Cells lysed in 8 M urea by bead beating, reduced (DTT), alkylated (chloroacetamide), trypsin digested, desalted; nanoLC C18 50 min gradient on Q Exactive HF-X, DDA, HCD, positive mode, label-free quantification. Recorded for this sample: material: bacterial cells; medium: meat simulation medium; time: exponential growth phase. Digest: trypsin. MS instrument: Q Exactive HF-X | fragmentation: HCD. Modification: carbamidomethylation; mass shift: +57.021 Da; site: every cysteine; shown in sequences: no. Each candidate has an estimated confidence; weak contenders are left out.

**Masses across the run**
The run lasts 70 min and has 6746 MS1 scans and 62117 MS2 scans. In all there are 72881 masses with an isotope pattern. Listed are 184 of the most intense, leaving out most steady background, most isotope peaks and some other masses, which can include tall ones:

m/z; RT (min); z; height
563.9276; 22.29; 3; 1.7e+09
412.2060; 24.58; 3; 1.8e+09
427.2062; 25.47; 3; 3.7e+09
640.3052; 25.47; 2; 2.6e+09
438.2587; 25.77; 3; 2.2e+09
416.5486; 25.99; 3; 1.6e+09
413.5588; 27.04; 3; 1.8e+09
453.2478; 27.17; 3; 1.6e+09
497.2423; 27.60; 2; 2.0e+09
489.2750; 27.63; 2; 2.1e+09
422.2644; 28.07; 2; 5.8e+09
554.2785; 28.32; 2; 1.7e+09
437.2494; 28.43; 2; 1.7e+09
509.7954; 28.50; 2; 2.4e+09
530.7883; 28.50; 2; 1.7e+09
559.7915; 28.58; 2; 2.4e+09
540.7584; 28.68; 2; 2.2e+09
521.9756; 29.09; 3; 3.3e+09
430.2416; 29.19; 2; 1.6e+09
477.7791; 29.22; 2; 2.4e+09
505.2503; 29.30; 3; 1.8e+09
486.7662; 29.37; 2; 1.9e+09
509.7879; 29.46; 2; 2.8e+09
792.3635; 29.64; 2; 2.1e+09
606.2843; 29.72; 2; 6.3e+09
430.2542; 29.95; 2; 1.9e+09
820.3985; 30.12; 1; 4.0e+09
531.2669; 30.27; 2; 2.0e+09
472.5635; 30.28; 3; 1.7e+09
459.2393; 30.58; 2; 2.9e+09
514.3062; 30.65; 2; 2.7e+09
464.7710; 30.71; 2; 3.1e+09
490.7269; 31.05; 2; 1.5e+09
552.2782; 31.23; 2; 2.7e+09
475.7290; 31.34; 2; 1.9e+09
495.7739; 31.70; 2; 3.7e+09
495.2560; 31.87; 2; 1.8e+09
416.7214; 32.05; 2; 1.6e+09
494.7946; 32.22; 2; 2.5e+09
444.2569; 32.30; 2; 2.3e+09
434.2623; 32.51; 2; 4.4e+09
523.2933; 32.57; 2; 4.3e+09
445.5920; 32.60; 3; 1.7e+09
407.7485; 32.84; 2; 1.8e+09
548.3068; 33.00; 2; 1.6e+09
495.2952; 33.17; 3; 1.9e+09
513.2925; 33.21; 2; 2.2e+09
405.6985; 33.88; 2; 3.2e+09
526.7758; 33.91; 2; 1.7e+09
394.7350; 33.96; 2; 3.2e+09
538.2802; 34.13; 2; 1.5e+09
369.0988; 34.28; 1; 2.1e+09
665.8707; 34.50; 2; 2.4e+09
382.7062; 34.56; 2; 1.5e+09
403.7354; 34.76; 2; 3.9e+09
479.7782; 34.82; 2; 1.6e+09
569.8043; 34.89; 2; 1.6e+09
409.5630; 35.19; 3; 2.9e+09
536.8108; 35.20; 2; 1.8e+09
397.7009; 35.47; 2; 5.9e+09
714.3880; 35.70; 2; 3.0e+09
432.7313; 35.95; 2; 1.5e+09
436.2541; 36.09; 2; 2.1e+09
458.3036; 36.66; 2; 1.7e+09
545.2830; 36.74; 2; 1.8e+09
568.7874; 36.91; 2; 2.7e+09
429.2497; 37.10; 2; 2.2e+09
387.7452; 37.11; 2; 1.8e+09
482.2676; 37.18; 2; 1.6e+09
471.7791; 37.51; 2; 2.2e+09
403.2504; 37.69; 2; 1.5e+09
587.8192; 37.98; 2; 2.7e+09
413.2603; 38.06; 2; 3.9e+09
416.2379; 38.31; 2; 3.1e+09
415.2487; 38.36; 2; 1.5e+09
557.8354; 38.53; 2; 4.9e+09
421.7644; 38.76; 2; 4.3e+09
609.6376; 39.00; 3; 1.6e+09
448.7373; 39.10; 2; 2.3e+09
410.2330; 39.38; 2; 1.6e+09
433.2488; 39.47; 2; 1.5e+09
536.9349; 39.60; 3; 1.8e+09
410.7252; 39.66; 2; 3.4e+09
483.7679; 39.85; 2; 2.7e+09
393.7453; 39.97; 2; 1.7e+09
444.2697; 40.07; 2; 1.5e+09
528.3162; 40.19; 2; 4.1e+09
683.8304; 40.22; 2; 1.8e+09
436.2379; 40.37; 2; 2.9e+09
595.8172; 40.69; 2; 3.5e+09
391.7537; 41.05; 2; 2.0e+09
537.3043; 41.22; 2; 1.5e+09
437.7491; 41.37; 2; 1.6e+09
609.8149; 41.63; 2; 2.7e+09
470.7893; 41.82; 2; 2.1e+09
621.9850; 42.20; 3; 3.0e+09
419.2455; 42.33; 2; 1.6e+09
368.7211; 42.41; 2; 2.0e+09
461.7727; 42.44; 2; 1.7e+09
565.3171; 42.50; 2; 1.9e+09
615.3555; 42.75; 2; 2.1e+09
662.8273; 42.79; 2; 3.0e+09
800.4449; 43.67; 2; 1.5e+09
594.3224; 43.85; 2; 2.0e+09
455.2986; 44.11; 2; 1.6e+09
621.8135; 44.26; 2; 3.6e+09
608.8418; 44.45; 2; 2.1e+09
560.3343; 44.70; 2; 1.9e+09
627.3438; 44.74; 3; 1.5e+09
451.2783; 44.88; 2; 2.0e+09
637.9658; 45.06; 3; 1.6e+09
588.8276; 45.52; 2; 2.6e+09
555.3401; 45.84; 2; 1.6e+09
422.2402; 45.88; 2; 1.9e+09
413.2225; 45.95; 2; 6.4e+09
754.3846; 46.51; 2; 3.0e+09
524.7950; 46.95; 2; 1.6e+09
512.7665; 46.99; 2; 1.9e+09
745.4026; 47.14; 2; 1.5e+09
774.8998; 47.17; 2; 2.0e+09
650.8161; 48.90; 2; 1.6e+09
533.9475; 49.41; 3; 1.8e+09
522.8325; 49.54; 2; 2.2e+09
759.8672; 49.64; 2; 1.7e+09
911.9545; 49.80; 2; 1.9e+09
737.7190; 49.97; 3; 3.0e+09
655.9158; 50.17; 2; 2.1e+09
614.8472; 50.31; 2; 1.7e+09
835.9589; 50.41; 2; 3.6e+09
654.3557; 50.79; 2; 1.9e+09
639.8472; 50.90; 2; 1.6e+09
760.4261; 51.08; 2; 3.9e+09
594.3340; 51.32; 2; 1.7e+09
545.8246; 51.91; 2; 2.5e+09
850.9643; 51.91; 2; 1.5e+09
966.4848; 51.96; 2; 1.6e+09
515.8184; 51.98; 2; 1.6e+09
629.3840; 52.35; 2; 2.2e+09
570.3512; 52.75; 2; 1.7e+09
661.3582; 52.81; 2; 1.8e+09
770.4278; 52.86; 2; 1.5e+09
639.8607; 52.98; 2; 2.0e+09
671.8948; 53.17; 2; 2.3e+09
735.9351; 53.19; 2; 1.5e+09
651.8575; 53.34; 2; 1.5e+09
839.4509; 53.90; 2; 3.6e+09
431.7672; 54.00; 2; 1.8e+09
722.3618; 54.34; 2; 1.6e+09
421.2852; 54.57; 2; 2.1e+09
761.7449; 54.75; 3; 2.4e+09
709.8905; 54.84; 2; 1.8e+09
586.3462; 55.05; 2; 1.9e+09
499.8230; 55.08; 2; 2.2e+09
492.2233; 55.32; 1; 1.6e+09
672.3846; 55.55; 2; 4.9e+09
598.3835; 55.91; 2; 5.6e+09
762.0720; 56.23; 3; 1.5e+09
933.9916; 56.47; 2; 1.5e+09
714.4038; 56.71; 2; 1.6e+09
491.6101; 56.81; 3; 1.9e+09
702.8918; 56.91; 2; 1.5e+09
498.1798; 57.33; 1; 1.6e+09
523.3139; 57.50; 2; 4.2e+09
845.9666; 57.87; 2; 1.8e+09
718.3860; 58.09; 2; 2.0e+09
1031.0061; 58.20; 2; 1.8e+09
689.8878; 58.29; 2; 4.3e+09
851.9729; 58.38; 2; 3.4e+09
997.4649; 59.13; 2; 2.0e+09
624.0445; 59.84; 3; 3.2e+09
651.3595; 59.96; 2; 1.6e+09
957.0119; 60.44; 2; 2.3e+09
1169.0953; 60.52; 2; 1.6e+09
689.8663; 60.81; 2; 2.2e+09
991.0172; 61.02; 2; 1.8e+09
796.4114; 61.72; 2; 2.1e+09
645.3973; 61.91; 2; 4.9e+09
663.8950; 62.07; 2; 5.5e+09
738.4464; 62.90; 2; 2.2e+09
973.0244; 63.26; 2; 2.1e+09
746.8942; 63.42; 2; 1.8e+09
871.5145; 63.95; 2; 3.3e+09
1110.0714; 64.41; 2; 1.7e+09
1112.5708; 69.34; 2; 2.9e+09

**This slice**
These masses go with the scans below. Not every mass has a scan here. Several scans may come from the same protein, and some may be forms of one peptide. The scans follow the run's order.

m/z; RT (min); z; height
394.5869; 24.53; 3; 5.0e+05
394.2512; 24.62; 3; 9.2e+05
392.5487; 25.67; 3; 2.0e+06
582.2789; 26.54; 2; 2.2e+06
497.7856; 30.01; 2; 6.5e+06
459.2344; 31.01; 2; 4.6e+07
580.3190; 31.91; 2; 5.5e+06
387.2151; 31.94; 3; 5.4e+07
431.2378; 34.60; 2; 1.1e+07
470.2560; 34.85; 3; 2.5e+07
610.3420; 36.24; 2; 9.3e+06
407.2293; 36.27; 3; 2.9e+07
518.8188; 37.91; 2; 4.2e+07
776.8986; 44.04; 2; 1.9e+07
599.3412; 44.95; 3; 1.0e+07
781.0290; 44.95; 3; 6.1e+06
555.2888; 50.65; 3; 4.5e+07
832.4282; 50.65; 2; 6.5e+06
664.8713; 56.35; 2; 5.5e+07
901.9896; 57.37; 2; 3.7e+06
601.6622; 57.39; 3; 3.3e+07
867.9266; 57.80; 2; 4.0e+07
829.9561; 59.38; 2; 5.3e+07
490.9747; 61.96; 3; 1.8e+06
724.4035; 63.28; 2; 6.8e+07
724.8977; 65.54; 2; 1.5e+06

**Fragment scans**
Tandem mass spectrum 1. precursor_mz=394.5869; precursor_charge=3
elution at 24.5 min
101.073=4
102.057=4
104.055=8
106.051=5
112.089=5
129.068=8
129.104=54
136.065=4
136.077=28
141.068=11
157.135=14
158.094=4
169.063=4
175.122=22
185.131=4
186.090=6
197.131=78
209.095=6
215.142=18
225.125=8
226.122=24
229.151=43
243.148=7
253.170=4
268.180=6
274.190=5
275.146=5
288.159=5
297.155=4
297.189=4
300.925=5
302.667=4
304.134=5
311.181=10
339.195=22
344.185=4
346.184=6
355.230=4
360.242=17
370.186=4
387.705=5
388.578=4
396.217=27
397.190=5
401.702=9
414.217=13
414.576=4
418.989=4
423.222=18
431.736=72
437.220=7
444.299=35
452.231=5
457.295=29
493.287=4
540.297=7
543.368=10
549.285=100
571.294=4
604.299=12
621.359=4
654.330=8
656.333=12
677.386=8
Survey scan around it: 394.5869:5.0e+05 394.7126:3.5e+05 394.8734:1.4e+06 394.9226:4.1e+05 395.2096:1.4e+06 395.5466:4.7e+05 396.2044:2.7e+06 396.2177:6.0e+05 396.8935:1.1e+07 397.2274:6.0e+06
Ion assignments:
  175.122 y1
  274.190 y2
  444.299 y4
  543.368 y5
  158.094 y1-17
  268.180 b2-17
  493.287 b4-17
  621.359 b5-17
  311.181 b5-17^2
  388.578 prec-17^3
ID: KRPQQVGIVR selected as M+1
Confidence: low, 60%
Other possibilities: none of these - low, 40%
Protein: DNA topoisomerase 4 subunit A (parC, A0A7Z8CX63), if the peptide is right

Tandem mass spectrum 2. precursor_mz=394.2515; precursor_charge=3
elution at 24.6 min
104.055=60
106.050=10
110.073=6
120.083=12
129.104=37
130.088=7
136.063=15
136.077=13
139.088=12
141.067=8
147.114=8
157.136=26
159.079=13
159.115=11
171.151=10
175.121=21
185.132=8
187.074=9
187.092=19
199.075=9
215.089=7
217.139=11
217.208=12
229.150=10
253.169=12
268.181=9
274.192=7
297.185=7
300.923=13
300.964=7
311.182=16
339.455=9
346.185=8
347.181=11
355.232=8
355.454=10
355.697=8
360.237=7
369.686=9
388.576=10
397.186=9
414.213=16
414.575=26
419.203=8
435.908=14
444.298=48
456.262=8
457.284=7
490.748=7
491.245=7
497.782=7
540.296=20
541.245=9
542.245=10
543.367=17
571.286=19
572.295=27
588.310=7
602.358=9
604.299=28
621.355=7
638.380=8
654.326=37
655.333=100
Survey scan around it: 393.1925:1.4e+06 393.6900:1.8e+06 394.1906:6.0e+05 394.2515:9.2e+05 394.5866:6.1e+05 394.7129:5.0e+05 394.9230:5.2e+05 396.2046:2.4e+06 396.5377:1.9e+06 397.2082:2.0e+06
Ion assignments:
  175.121 y1
  274.192 y2
  444.298 y4
  543.367 y5
  638.380 b5
  268.181 b2-17
  621.355 b5-17
  311.182 b5-17^2
  388.576 prec-17^3
ID: KRPQQVGIVR
Confidence: fairly high, 90%
Protein: DNA topoisomerase 4 subunit A (parC, A0A7Z8CX63)

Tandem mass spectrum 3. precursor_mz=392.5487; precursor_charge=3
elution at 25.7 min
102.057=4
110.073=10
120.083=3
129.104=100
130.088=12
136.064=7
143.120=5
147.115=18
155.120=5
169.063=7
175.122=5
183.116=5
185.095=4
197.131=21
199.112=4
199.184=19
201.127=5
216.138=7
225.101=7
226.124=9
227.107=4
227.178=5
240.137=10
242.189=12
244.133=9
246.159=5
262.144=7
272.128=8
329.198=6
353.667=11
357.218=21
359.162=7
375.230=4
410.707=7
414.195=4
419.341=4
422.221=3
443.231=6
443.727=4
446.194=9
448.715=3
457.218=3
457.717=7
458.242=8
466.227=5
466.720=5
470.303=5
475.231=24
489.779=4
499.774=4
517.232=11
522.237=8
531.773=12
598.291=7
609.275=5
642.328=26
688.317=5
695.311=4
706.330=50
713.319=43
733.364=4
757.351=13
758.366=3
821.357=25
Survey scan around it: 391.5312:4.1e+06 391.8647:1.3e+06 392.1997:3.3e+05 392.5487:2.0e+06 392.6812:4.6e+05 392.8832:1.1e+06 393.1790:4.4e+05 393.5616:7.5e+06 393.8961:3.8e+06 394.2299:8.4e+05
Ion assignments:
  175.122 y1
  246.159 y2
  522.237 y4
  609.275 y5
  706.330 y6
  353.667 y6^2
  821.357 y7
  475.231 y8^2
  531.773 y9^2
  227.178 b2
  470.303 b4
  329.198 y3-64
  458.242 y4-64
  642.328 y6-64
  688.317 y6-18
  443.231 y8-64^2
  466.227 y8-18^2
  466.720 y8-17^2
  499.774 y9-64^2
  199.184 a2
  357.218 LKD internal
  102.057 immonium E
ID: ILKDPSEM(ox)AR
Confidence: high, 99%
Protein: DNA topoisomerase 4 subunit A (parC, A0A7Z8CX63)

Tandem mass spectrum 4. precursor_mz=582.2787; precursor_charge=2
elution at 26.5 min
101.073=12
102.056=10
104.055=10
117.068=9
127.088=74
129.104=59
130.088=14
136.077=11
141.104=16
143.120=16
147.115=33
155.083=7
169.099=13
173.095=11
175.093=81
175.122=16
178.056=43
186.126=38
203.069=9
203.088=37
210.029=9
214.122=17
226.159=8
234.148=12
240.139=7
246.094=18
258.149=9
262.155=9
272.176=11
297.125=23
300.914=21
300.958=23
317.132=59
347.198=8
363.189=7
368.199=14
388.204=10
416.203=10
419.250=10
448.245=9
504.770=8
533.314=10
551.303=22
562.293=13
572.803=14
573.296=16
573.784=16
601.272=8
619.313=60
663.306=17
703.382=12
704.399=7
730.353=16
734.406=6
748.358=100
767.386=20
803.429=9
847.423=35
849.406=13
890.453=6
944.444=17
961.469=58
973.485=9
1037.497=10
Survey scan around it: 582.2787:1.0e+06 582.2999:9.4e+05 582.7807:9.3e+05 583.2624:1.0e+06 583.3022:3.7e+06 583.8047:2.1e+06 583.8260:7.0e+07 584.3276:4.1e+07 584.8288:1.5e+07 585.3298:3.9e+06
Ion assignments:
  147.115 y1
  347.198 y3
  448.245 y4
  562.293 y5
  619.313 y6
  748.358 y7
  847.423 y8
  961.469 y9
  203.088 b2
  317.132 b3
  416.203 b4
  129.104 y1-18
  130.088 y1-17
  258.149 y2-18
  730.353 y7-18
  944.444 y9-17
  175.093 a2
  388.204 a4
  155.083 TA-18 internal
  173.095 TA internal
  186.126 NV-28 internal
  214.122 NV internal
  246.094 MN internal
  102.056 immonium E
  104.055 immonium M
ID: AMNVEGNTAEK
Confidence: high, 99%
Protein: DNA topoisomerase 4 subunit A (parC, A0A7Z8CX63)

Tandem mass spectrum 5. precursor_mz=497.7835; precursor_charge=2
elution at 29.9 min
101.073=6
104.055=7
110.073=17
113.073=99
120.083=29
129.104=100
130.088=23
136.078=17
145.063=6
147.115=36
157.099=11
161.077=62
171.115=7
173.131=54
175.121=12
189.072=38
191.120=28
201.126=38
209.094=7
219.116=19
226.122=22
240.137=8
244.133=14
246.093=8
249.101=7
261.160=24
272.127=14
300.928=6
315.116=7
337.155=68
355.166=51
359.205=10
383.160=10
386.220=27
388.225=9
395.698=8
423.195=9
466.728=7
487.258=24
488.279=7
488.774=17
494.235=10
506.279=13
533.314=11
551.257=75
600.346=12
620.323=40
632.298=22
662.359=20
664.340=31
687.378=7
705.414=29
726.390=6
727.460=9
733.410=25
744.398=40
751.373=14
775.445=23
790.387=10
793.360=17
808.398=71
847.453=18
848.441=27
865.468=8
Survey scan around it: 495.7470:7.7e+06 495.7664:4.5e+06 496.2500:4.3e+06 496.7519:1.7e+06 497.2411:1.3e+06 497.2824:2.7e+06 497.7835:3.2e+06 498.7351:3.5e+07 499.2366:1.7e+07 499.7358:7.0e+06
Ion assignments:
  147.115 y1
  261.160 y2
  359.205 b3
  506.279 b4
  620.323 b5
  733.410 b6
  847.453 b7
  129.104 y1-18
  130.088 y1-17
  244.133 y2-17
  705.414 a6
  488.279 prec-18^2
  488.774 prec-17^2
  120.083 immonium F
ID: RTTFNLNK selected as M+1
Confidence: high, 99%
Protein: DNA topoisomerase 4 subunit A (parC, A0A7Z8CX63)

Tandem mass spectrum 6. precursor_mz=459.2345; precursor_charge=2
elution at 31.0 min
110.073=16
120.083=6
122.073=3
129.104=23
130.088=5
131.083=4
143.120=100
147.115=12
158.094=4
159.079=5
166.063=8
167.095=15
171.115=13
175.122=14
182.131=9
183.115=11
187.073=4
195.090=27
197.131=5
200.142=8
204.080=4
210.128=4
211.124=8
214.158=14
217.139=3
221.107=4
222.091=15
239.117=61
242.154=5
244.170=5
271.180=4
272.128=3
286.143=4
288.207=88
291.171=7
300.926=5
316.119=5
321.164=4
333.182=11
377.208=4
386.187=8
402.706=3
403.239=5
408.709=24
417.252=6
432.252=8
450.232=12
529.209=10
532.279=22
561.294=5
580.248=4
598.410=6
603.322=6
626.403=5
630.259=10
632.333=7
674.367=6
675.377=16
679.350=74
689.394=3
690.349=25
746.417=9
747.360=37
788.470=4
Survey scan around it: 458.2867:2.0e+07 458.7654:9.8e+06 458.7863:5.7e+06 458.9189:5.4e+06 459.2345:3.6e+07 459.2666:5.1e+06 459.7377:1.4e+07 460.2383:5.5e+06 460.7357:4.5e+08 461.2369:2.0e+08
Ion assignments:
  175.122 y1
  288.207 y2
  403.239 y3
  532.279 y4
  679.350 y5
  408.709 y6^2
  239.117 b2
  386.187 b3
  630.259 b5
  158.094 y1-17
  271.180 y2-17
  221.107 b2-18
  211.124 a2
  450.232 prec-18^2
  529.209 HFED internal
  110.073 immonium H
  120.083 immonium F
ID: THFEDLR
Confidence: high, 98%
Protein: DNA topoisomerase 4 subunit A (parC, A0A7Z8CX63)

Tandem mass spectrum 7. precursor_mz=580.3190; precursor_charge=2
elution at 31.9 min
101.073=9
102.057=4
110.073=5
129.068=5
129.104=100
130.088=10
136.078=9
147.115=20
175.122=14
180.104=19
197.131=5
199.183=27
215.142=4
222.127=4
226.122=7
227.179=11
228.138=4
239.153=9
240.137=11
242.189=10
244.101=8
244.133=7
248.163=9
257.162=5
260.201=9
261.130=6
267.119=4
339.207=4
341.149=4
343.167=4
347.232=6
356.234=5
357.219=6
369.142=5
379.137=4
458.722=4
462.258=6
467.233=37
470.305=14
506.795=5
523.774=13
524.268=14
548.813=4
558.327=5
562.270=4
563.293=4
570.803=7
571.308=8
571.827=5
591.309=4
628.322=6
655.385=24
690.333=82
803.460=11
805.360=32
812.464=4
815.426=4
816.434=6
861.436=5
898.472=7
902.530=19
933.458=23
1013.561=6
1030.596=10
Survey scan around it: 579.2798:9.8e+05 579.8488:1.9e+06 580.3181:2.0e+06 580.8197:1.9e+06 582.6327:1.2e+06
Relative to scan 3, the neutral mass is about 16.00 Da lighter. The peaks in common include scan 3's b2, b4 and y1. Moved by the same mass, divided by the ion's charge: scan 3's y6 to 690.333, y7 to 805.360, y8^2 to 467.233, y9^2 to 523.774.
Ion assignments:
  175.122 y1
  690.333 y6
  805.360 y7
  933.458 y8
  467.233 y8^2
  523.774 y9^2
  227.179 b2
  470.305 b4
  458.722 y8-17^2
  199.183 a2
  571.308 prec-18^2
  357.219 LKD internal
  102.057 immonium E
ID: ILKDPSEMAR
Confidence: high, 99%
Protein: DNA topoisomerase 4 subunit A (parC, A0A7Z8CX63)

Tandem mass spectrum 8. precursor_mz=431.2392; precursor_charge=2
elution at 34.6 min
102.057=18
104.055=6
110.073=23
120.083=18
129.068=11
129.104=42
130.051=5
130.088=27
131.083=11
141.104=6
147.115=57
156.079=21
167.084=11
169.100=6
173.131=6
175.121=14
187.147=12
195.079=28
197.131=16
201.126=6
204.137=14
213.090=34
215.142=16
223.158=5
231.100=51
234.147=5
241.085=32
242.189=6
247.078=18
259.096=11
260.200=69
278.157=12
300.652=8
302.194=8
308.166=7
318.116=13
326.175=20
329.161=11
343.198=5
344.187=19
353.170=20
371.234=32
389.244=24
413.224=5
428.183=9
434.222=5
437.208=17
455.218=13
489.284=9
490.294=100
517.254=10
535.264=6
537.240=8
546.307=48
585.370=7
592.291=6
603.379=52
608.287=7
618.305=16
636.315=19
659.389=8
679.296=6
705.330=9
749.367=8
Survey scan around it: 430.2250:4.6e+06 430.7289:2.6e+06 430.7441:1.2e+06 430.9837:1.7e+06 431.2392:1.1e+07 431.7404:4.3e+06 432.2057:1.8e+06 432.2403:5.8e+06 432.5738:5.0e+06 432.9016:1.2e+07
Ion assignments:
  147.115 y1
  260.200 y2
  389.244 y3
  490.294 y4
  603.379 y5
  302.194 y5^2
  259.096 b2
  129.104 y1-18
  130.088 y1-17
  242.189 y2-18
  371.234 y3-18
  585.370 y5-18
  241.085 b2-18
  455.218 b4-18
  102.057 a1
  231.100 a2
  344.187 a3
  187.147 LT-28 internal
  197.131 LT-18 internal
  215.142 LT internal
ID: EELTEIK
Confidence: high, 99%
Protein: DNA topoisomerase 4 subunit A (parC, A0A7Z8CX63)

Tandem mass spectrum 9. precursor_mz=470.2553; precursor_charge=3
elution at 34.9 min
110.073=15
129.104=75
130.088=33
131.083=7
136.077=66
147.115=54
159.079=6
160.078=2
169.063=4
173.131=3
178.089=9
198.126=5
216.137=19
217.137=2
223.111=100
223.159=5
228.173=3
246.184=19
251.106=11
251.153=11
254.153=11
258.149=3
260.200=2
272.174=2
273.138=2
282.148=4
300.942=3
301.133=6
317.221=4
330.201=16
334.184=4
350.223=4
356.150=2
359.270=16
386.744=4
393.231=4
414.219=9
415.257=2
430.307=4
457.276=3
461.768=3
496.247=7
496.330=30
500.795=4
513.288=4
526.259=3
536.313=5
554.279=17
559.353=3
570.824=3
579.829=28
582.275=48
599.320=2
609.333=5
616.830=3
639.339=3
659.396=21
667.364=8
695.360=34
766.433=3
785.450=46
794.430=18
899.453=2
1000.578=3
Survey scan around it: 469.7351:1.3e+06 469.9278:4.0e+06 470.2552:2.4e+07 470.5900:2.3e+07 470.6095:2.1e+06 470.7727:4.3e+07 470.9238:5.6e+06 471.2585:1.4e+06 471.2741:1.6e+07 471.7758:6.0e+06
Ion assignments:
  147.115 y1
  260.200 y2
  317.221 y3
  430.307 y4
  559.353 y5
  785.450 y7
  393.231 y7^2
  457.276 y8^2
  1000.578 y9
  500.795 y9^2
  536.313 y10^2
  579.829 y11^2
  251.106 b2
  129.104 y1-18
  130.088 y1-17
  570.824 y11-18^2
  223.111 a2
  131.083 SA-28 internal
  159.079 SA internal
  198.126 SK-18 internal
  216.137 SK internal
  356.150 PEE internal
  526.259 PEELG internal
  639.339 PEELGI internal
  136.077 immonium Y
ID: SYSASKPEELGIK
Confidence: medium, 65%
Other possibilities: SYSASKPEEIGLK - very low, 30%
Protein: DNA topoisomerase 4 subunit A (parC, A0A7Z8CX63)

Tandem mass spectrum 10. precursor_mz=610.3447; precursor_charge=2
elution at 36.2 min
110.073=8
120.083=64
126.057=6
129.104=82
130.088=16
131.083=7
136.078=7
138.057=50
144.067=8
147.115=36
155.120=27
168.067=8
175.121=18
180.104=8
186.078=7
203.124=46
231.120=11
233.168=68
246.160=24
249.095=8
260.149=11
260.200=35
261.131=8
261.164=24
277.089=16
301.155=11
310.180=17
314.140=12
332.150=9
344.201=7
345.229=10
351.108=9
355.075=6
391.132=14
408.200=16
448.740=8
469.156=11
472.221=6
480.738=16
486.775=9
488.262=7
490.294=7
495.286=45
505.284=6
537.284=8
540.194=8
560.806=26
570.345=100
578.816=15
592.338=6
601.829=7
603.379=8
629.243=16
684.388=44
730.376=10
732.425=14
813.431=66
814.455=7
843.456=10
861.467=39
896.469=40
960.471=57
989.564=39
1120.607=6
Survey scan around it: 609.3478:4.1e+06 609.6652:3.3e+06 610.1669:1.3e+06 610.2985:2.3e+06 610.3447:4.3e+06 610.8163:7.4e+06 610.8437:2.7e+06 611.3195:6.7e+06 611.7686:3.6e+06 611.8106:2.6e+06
Compared with scan 8, the neutral mass is about 358.21 Da heavier. The peaks in common include scan 8's y1, y2, y4 and y5.
Ion assignments:
  147.115 y1
  260.200 y2
  490.294 y4
  603.379 y5
  732.425 y6
  861.467 y7
  989.564 y8
  495.286 y8^2
  1120.607 y9
  560.806 y9^2
  231.120 b2
  488.262 b4
  537.284 b9^2
  129.104 y1-18
  130.088 y1-17
  843.456 y7-18
  486.775 y8-17^2
  813.431 b7-18
  203.124 a2
  601.829 prec-17^2
ID: VMKEELTEIK
Confidence: high, 99%
Protein: DNA topoisomerase 4 subunit A (parC, A0A7Z8CX63)

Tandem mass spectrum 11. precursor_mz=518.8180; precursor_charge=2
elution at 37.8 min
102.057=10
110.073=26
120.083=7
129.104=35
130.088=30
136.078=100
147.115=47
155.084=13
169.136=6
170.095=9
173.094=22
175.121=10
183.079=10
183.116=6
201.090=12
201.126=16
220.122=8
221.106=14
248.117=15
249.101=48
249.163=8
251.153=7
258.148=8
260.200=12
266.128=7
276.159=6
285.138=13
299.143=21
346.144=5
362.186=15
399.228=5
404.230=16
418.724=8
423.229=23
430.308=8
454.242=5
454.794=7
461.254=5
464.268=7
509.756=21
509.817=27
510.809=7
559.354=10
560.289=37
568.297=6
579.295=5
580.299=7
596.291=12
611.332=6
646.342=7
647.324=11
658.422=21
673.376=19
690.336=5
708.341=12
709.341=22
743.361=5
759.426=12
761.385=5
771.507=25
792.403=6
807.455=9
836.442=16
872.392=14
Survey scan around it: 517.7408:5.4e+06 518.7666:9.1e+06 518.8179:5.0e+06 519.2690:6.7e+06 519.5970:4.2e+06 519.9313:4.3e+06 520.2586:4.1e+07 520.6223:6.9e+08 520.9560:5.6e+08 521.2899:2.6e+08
Ion assignments:
  147.115 y1
  260.200 y2
  430.308 y4
  559.354 y5
  658.422 y6
  771.507 y7
  266.128 b2
  129.104 y1-18
  130.088 y1-17
  248.117 b2-18
  249.101 b2-17
  362.186 b3-17
  461.254 b4-17
  646.342 b6-18
  647.324 b6-17
  759.426 b7-18
  509.817 prec-18^2
  399.228 IVEG internal
  102.057 immonium E
  110.073 immonium H
ID: QHIVEGLIK
Confidence: high, 99%
Protein: DNA topoisomerase 4 subunit A (parC, A0A7Z8CX63)

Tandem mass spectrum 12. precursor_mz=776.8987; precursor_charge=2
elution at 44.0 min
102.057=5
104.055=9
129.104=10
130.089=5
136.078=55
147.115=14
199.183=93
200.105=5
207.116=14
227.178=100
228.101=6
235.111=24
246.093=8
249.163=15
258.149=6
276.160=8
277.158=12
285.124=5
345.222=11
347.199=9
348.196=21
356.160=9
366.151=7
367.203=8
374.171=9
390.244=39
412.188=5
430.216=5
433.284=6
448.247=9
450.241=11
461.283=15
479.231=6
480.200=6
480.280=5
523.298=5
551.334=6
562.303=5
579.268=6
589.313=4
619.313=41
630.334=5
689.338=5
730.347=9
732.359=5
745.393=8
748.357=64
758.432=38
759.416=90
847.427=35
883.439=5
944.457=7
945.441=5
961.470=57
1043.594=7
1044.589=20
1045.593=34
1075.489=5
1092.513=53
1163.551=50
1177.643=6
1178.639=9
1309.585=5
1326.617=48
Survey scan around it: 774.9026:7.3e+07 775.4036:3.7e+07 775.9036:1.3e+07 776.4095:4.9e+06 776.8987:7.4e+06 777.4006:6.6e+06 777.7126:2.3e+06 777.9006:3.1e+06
Relative to scan 4, the neutral mass is about 389.24 Da heavier. Shared peaks include scan 4's y1, y3, y4, y6, y7, y8 and y9.
Ion assignments:
  147.115 y1
  276.160 y2
  347.199 y3
  448.247 y4
  619.313 y6
  748.357 y7
  847.427 y8
  961.470 y9
  1092.513 y10
  1163.551 y11
  1326.617 y12
  227.178 b2
  390.244 b3
  461.283 b4
  129.104 y1-18
  130.089 y1-17
  258.149 y2-18
  730.347 y7-18
  1075.489 y10-17
  1309.585 y12-17
  689.338 b6-17
  199.183 a2
  433.284 a4
  207.116 YA-28 internal
  235.111 YA internal
  246.093 MN internal
  249.163 LY-28 internal
  277.158 LY internal
  348.196 LYA internal
  366.151 YAM internal
  480.200 YAMN internal
  102.057 immonium E
  104.055 immonium M
  136.078 immonium Y
ID: ILYAMNVEGNTAEK
Confidence: high, 99%
Protein: DNA topoisomerase 4 subunit A (parC, A0A7Z8CX63)

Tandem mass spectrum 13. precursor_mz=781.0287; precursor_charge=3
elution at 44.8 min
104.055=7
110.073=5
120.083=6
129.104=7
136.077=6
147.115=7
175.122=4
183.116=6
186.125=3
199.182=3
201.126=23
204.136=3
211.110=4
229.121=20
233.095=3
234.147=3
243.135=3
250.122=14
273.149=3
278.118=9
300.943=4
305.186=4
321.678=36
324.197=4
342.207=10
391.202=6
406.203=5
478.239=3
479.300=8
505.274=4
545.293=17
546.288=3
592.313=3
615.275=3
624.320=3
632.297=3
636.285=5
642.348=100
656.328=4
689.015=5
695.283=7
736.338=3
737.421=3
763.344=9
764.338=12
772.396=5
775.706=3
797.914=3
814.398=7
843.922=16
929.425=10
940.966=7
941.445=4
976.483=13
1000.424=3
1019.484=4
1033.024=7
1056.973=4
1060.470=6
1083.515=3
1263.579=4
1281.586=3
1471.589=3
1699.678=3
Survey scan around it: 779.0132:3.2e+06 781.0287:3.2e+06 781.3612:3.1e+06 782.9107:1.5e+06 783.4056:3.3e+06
Ion assignments:
  175.122 y1
  545.293 y5
  273.149 y5^2
  642.348 y6
  321.678 y6^2
  814.398 y8
  929.425 y9
  1060.470 y10
  1000.424 y19^2
  1056.973 y20^2
  229.121 b2
  342.207 b3
  1281.586 b12
  764.338 b14^2
  211.110 b2-18
  324.197 b3-18
  1263.579 b12-18
  632.297 b12-18^2
  201.126 a2
  243.135 IE internal
  104.055 immonium M
  110.073 immonium H
ID: EVLIEMHGNNGSMDGDPPAAMR
Confidence: fairly high, 90%
Protein: DNA topoisomerase 4 subunit A (parC, A0A7Z8CX63)

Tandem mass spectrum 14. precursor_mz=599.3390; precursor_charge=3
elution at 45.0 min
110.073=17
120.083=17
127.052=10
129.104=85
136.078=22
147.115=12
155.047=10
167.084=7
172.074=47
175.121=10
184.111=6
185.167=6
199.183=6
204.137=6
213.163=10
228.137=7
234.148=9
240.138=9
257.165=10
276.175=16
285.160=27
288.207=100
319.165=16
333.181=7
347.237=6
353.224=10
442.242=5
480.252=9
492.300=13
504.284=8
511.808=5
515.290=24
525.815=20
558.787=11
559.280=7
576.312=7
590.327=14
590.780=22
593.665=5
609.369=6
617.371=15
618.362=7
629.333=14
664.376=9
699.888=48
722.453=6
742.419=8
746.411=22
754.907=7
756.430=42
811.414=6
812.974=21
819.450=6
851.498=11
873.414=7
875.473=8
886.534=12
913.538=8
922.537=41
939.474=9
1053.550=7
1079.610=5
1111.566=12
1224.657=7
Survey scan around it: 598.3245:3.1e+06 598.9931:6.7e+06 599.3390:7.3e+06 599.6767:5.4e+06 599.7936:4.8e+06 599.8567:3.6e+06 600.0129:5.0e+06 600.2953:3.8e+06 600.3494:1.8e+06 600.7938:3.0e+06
Ion assignments:
  175.121 y1
  288.207 y2
  504.284 y4
  617.371 y5
  746.411 y6
  442.242 y7^2
  699.888 y11^2
  756.430 y12^2
  812.974 y13^2
  172.074 b2
  285.160 b3
  913.538 b8
  590.327 b10^2
  754.907 b13^2
  155.047 b2-17
  257.165 a3
  593.665 prec-17^3
  228.137 NL internal
  110.073 immonium H
  136.078 immonium Y
ID: GNLIYRPVHEITDLR
Confidence: high, 99%
Protein: DNA topoisomerase 4 subunit A (parC, A0A7Z8CX63)
Apparently also in the isolation window: FKAEIYVLSK [z=2] - y1 147.115, y2 234.148, b2 276.175, y5 609.369, y6 722.453, y7 851.498, y8 922.537

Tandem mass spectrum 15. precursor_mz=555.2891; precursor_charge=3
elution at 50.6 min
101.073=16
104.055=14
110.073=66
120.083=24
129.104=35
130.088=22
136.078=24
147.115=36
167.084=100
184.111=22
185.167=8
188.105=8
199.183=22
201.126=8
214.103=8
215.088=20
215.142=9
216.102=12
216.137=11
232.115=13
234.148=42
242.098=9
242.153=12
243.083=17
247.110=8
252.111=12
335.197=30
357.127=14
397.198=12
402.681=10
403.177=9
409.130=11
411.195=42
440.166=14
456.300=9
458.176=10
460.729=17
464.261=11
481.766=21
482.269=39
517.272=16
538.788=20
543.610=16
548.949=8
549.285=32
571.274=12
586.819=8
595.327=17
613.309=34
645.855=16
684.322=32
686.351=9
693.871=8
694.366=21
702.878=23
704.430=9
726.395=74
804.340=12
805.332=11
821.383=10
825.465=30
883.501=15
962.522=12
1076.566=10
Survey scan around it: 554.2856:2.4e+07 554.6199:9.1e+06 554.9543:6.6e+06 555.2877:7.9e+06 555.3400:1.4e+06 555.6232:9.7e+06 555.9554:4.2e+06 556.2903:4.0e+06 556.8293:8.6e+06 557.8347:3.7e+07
Ion assignments:
  147.115 y1
  234.148 y2
  335.197 y3
  482.269 y4
  613.309 y5
  726.395 y6
  825.465 y7
  962.522 y8
  481.766 y8^2
  1076.566 y9
  538.788 y9^2
  595.327 y10^2
  645.855 y11^2
  702.878 y12^2
  129.104 y1-18
  130.088 y1-17
  216.137 y2-18
  464.261 y4-18
  586.819 y10-17^2
  693.871 y12-18^2
  694.366 y12-17^2
  242.098 b2-18
  243.083 b2-17
  357.127 b3-17
  458.176 b4-17
  684.322 b6-18
  821.383 b7-18
  411.195 b7-18^2
  460.729 b8-18^2
  517.272 b9-18^2
  101.073 a1
  232.115 a2
  549.285 prec-18^3
  188.105 NT-28 internal
  215.142 TL internal
  216.102 NT internal
  252.111 NH internal
  104.055 immonium M
  110.073 immonium H
  120.083 immonium F
ID: QMNTLNHVLMFTSK
Confidence: high, 99%
Protein: DNA topoisomerase 4 subunit A (parC, A0A7Z8CX63)

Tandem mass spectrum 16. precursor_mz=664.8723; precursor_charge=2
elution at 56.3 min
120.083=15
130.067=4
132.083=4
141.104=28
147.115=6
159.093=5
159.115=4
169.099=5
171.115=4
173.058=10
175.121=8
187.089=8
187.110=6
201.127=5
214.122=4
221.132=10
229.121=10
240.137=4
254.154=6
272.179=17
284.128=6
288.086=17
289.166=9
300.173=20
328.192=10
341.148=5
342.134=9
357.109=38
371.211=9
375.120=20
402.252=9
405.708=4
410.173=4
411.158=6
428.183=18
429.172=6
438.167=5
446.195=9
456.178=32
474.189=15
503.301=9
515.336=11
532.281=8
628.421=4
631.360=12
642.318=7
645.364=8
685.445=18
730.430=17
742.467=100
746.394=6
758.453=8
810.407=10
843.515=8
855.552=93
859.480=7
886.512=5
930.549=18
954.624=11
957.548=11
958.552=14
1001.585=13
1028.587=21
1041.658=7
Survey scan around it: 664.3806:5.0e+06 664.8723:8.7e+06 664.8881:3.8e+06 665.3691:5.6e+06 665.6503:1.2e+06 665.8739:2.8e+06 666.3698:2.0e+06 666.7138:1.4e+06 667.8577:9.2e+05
Ion assignments:
  175.121 y1
  289.166 y2
  402.252 y3
  515.336 y4
  628.421 y5
  685.445 y6
  742.467 y7
  855.552 y8
  954.624 y9
  1041.658 y10
  173.058 b2
  288.086 b3
  375.120 b4
  474.189 b5
  357.109 b4-18
  456.178 b5-18
  446.195 a5
  159.115 SV-28 internal
  169.099 SV-18 internal
  171.115 IG internal
  187.110 SV internal
ID: DGDSVIGGLLINR
Confidence: high, 99%
Protein: DNA topoisomerase 4 subunit A (parC, A0A7Z8CX63)
Apparently also in the isolation window: LWAAQLINAAEK [z=2] - y1 147.115, b2 300.173, b3 371.211, y5 532.281, y6 645.364, y7 758.453, y8 886.512, y9 957.548, y10 1028.587

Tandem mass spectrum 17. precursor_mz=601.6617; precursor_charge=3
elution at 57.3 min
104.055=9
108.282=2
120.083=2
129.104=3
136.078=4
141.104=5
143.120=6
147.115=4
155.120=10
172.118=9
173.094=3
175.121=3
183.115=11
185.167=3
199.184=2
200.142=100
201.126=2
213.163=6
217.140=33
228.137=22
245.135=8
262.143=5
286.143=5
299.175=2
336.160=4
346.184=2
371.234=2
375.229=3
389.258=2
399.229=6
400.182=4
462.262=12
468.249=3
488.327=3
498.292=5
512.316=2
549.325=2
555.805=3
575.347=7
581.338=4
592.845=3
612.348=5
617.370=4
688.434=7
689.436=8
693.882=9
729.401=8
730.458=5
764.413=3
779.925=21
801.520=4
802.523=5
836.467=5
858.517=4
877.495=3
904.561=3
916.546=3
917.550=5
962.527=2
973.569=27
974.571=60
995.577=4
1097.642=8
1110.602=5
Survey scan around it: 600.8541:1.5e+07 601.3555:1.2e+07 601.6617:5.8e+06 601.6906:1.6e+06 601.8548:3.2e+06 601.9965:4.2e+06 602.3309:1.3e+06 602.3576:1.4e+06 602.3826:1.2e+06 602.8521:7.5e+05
Ion assignments:
  175.121 y1
  389.258 y3
  488.327 y4
  617.370 y5
  730.458 y6
  858.517 y7
  995.577 y8
  498.292 y8^2
  1110.602 y9
  555.805 y9^2
  612.348 y10^2
  693.882 y11^2
  729.401 y12^2
  779.925 y13^2
  836.467 y14^2
  245.135 b2
  346.184 b3
  764.413 b13^2
  217.140 a2
  336.160 TAY internal
  104.055 immonium M
  136.078 immonium Y
ID: MLTAYIDHQIEVLTR
Confidence: high, 99%
Protein: DNA topoisomerase 4 subunit A (parC, A0A7Z8CX63)
Apparently also in the isolation window: NIGDIIISIDK [z=2] - y1 147.115, b2 228.137, y2 262.143, y3 375.229, y4 462.262, y5 575.347, y6 688.434, y7 801.520, y8 916.546, y9 973.569

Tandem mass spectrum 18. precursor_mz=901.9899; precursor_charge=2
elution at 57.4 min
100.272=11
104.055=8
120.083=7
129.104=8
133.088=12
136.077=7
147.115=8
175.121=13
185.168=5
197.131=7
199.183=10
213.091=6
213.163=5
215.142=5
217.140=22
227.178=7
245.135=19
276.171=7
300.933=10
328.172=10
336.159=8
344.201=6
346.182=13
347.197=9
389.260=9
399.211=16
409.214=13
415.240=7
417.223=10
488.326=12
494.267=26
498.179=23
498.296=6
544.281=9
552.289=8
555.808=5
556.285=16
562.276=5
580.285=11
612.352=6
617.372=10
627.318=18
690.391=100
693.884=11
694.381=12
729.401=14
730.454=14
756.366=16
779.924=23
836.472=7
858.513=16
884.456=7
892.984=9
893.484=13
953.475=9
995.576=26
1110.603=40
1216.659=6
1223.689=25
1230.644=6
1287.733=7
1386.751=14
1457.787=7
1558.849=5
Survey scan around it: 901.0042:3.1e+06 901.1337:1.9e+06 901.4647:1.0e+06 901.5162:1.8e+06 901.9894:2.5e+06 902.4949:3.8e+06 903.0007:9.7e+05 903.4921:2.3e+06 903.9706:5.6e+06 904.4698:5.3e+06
Same neutral mass as scan 17, in a different charge state and at about the same time. The peaks in common include scan 17's y8^2, y9, y9^2, y10^2, y11^2, y12^2, y13^2 and y14^2.
Ion assignments:
  175.121 y1
  276.171 y2
  389.260 y3
  488.326 y4
  617.372 y5
  730.454 y6
  858.513 y7
  995.576 y8
  498.296 y8^2
  1110.603 y9
  555.808 y9^2
  1223.689 y10
  612.352 y10^2
  1386.751 y11
  693.884 y11^2
  1457.787 y12
  729.401 y12^2
  1558.849 y13
  779.924 y13^2
  836.472 y14^2
  245.135 b2
  346.182 b3
  417.223 b4
  580.285 b5
  328.172 b3-18
  399.211 b4-18
  562.276 b5-18
  217.140 a2
  552.289 a5
  892.984 prec-18^2
  893.484 prec-17^2
  185.168 VL-28 internal
  197.131 LT-18 internal
  213.163 VL internal
  215.142 LT internal
  336.159 TAY internal
  104.055 immonium M
  136.077 immonium Y
  694.381 y11^2 iso1
ID: MLTAYIDHQIEVLTR
Confidence: high, 99%
Protein: DNA topoisomerase 4 subunit A (parC, A0A7Z8CX63)

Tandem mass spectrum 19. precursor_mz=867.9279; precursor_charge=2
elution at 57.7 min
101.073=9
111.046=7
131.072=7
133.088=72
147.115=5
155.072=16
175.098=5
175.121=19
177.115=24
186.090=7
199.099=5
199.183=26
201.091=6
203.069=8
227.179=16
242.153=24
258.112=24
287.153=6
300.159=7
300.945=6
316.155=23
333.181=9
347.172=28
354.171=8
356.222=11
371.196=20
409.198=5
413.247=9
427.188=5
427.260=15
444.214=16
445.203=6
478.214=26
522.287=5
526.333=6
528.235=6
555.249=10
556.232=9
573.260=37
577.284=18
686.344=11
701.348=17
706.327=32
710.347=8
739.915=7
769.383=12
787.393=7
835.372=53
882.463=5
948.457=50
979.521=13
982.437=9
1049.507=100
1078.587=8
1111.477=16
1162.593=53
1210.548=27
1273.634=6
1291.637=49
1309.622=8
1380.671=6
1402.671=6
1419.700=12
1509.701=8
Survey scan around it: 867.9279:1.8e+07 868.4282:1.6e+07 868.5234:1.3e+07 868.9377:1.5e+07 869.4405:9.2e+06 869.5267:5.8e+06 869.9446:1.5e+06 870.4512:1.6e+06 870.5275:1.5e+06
Ion assignments:
  175.121 y1
  347.172 y3
  478.214 y4
  577.284 y5
  706.327 y6
  835.372 y7
  948.457 y8
  1049.507 y9
  1162.593 y10
  1291.637 y11
  1419.700 y12
  710.347 y12^2
  203.069 b2
  316.155 b3
  444.214 b4
  573.260 b5
  686.344 b6
  787.393 b7
  1273.634 y11-18
  1402.671 y12-17
  701.348 y12-18^2
  427.188 b4-17
  555.249 b5-18
  556.232 b5-17
  769.383 b7-18
  882.463 b8-18
  242.153 IQ internal
  258.112 QE internal
  371.196 IQE internal
  101.073 immonium Q
ID: SDIQELTLEEVMGDR
Confidence: high, 99%
Protein: DNA topoisomerase 4 subunit A (parC, A0A7Z8CX63)

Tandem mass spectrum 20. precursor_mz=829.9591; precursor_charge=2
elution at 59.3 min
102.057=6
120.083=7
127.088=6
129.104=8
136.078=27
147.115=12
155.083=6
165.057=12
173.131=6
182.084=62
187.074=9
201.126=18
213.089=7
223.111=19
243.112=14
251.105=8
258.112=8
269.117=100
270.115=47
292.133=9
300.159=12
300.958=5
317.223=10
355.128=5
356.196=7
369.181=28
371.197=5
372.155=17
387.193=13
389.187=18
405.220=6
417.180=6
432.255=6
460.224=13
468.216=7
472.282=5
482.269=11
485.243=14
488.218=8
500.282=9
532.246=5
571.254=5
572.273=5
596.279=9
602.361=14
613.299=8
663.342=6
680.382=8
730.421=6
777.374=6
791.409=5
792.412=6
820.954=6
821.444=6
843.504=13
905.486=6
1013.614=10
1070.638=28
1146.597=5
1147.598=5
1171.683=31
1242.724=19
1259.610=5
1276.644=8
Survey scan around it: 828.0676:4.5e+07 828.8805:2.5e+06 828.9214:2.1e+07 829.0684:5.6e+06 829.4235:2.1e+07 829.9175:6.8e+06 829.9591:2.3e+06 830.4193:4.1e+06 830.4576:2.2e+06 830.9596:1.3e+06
Ion assignments:
  147.115 y1
  317.223 y3
  432.255 y4
  602.361 y6
  730.421 y7
  843.504 y8
  1013.614 y10
  1070.638 y11
  1171.683 y12
  1242.724 y13
  155.083 b2
  270.115 b3
  417.180 b4
  488.218 b5
  129.104 y1-18
  571.254 b6-18
  127.088 a2
  389.187 a4
  460.224 a5
  820.954 prec-18^2
  821.444 prec-17^2
  532.246 PDFAT internal
  120.083 immonium F
ID: GPDFATGGILQGLDGIK
Confidence: fairly high, 90%
Protein: DNA topoisomerase 4 subunit A (parC, A0A7Z8CX63)

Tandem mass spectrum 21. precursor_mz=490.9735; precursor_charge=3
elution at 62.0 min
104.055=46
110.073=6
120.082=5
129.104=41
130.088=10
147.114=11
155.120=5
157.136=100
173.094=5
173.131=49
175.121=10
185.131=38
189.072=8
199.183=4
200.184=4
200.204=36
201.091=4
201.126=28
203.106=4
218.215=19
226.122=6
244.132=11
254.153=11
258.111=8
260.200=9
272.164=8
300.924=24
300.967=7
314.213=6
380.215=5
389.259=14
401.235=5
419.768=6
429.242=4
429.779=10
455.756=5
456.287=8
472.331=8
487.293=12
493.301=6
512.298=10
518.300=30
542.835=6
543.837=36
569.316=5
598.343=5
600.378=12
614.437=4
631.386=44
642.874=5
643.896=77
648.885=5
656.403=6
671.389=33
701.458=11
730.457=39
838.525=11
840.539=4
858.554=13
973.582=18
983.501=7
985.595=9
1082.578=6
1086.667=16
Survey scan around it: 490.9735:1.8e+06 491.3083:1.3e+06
Ion assignments:
  175.121 y1
  389.259 y3
  518.300 y4
  631.386 y5
  730.457 y6
  858.554 y7
  429.779 y7^2
  973.582 y8
  487.293 y8^2
  1086.667 y9
  543.837 y9^2
  600.378 y10^2
  643.896 y11^2
  185.131 b2
  272.164 b3
  840.539 y7-18
  254.153 b3-18
  157.136 a2
  173.131 LS-28 internal
  201.126 LS internal
  244.132 DK internal
  314.213 LSI internal
  429.242 SILD internal
  456.287 LDKV internal
ID: ALSILDKVIETIR
Confidence: high, 99%
Protein: DNA topoisomerase 4 subunit A (parC, A0A7Z8CX63)

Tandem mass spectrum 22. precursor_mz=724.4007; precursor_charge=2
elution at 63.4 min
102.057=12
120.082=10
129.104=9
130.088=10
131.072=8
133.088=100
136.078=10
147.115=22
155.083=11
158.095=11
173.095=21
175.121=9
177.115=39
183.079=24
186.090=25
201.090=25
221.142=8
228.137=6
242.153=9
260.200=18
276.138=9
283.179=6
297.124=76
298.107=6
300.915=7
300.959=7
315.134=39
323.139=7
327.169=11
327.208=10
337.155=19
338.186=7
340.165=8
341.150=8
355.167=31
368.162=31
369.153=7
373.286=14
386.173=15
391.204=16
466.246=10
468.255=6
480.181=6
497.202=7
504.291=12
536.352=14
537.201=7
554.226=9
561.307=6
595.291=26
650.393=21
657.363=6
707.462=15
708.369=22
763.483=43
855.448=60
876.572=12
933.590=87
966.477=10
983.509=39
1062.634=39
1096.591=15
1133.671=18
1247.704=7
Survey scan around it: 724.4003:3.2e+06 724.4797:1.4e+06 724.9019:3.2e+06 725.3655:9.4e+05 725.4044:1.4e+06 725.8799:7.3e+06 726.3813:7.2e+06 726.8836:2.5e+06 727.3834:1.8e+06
Ion assignments:
  147.115 y1
  260.200 y2
  373.286 y3
  536.352 y4
  650.393 y5
  763.483 y6
  876.572 y7
  933.590 y8
  1062.634 y9
  1133.671 y10
  201.090 b2
  315.134 b3
  386.173 b4
  129.104 y1-18
  130.088 y1-17
  183.079 b2-18
  297.124 b3-18
  298.107 b3-17
  368.162 b4-18
  497.202 b5-18
  554.226 b6-18
  102.057 a1
  173.095 a2
  158.095 AN-28 internal
  186.090 AN internal
  228.137 LN internal
  391.204 LNY internal
  504.291 ILNY internal
  136.078 immonium Y
ID: EANAEGILNYLLK
Confidence: high, 99%
Protein: DNA topoisomerase 4 subunit A (parC, A0A7Z8CX63)

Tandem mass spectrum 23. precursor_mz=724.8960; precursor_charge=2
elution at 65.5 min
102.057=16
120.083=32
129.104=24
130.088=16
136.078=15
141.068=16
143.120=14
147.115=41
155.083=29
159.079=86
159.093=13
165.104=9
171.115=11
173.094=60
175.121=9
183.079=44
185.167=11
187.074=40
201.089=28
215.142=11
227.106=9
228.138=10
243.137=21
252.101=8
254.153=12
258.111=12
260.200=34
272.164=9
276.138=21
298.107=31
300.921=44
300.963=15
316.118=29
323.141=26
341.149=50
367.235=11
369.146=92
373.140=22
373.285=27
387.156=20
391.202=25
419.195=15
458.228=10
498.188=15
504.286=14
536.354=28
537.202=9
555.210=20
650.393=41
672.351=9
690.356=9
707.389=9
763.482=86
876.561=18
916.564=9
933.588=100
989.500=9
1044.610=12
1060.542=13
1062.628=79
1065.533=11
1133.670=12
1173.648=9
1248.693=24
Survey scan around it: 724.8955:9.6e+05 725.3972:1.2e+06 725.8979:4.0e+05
Relative to scan 22, the neutral mass is about 0.99 Da heavier. Shared peaks include that scan's y3, y4, y5, y6, y7, y8, y9 and y10. Shifted by that mass: scan 22's b3 to 316.118, b4 to 387.156.
Ion assignments:
  147.115 y1
  260.200 y2
  373.285 y3
  536.354 y4
  650.393 y5
  763.482 y6
  876.561 y7
  933.588 y8
  1062.628 y9
  1133.670 y10
  1248.693 y11
  201.089 b2
  316.118 b3
  387.156 b4
  129.104 y1-18
  130.088 y1-17
  916.564 y8-17
  1044.610 y9-18
  183.079 b2-18
  298.107 b3-18
  369.146 b4-18
  498.188 b5-18
  555.210 b6-18
  102.057 a1
  173.094 a2
  143.120 GI-28 internal
  159.079 AN(deam)-28 internal
  171.115 GI internal
  187.074 AN(deam) internal
  228.138 LN internal
  258.111 AN(deam)A internal
  373.140 N(deam)AEG internal
  391.202 LNY internal
  504.286 ILNY internal
  136.078 immonium Y
ID: EAN(deam)AEGILNYLLK
Confidence: high, 99%
Protein: DNA topoisomerase 4 subunit A (parC, A0A7Z8CX63)

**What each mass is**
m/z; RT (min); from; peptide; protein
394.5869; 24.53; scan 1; KRPQQVGIVR selected as M+1 (uncertain); parC, if the peptide is right
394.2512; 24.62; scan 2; KRPQQVGIVR; parC
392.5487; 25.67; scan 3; ILKDPSEM(ox)AR; parC
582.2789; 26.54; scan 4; AMNVEGNTAEK; parC
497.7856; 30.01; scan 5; RTTFNLNK selected as M+1; parC
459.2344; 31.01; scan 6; THFEDLR; parC
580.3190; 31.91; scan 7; ILKDPSEMAR; parC
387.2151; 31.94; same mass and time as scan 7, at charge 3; ILKDPSEMAR; parC
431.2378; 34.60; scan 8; EELTEIK; parC
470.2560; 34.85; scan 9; SYSASKPEELGIK (I or L uncertain); parC
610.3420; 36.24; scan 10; VMKEELTEIK; parC
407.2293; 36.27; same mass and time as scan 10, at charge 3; VMKEELTEIK; parC
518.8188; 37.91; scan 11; QHIVEGLIK; parC
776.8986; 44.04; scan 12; ILYAMNVEGNTAEK; parC
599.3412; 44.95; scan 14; GNLIYRPVHEITDLR; parC
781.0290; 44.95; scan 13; EVLIEMHGNNGSMDGDPPAAMR; parC
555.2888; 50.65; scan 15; QMNTLNHVLMFTSK; parC
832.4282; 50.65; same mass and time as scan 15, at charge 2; QMNTLNHVLMFTSK; parC
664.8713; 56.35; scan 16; DGDSVIGGLLINR; parC
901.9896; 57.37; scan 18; MLTAYIDHQIEVLTR; parC
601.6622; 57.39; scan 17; MLTAYIDHQIEVLTR; parC
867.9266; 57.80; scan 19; SDIQELTLEEVMGDR; parC
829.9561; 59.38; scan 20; GPDFATGGILQGLDGIK; parC
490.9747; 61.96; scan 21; ALSILDKVIETIR; parC
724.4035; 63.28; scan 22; EANAEGILNYLLK; parC
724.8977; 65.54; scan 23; EAN(deam)AEGILNYLLK; parC

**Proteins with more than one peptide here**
- Scans 2, 3, 4, 5, 6, 7, 8, 9, 10, 11, 12, 13, 14, 15, 16, 17, 18, 19, 20, 21, 22 and 23: 19 peptides of DNA topoisomerase 4 subunit A (parC, A0A7Z8CX63). These scans cover residues 5-19, 47-60, 99-120, 213-229, 245-251, 308-320, 338-370, 375-396, 455-474, 522-534, 544-572 and 695-707 of its 822 residues. Scan 1 may belong here too.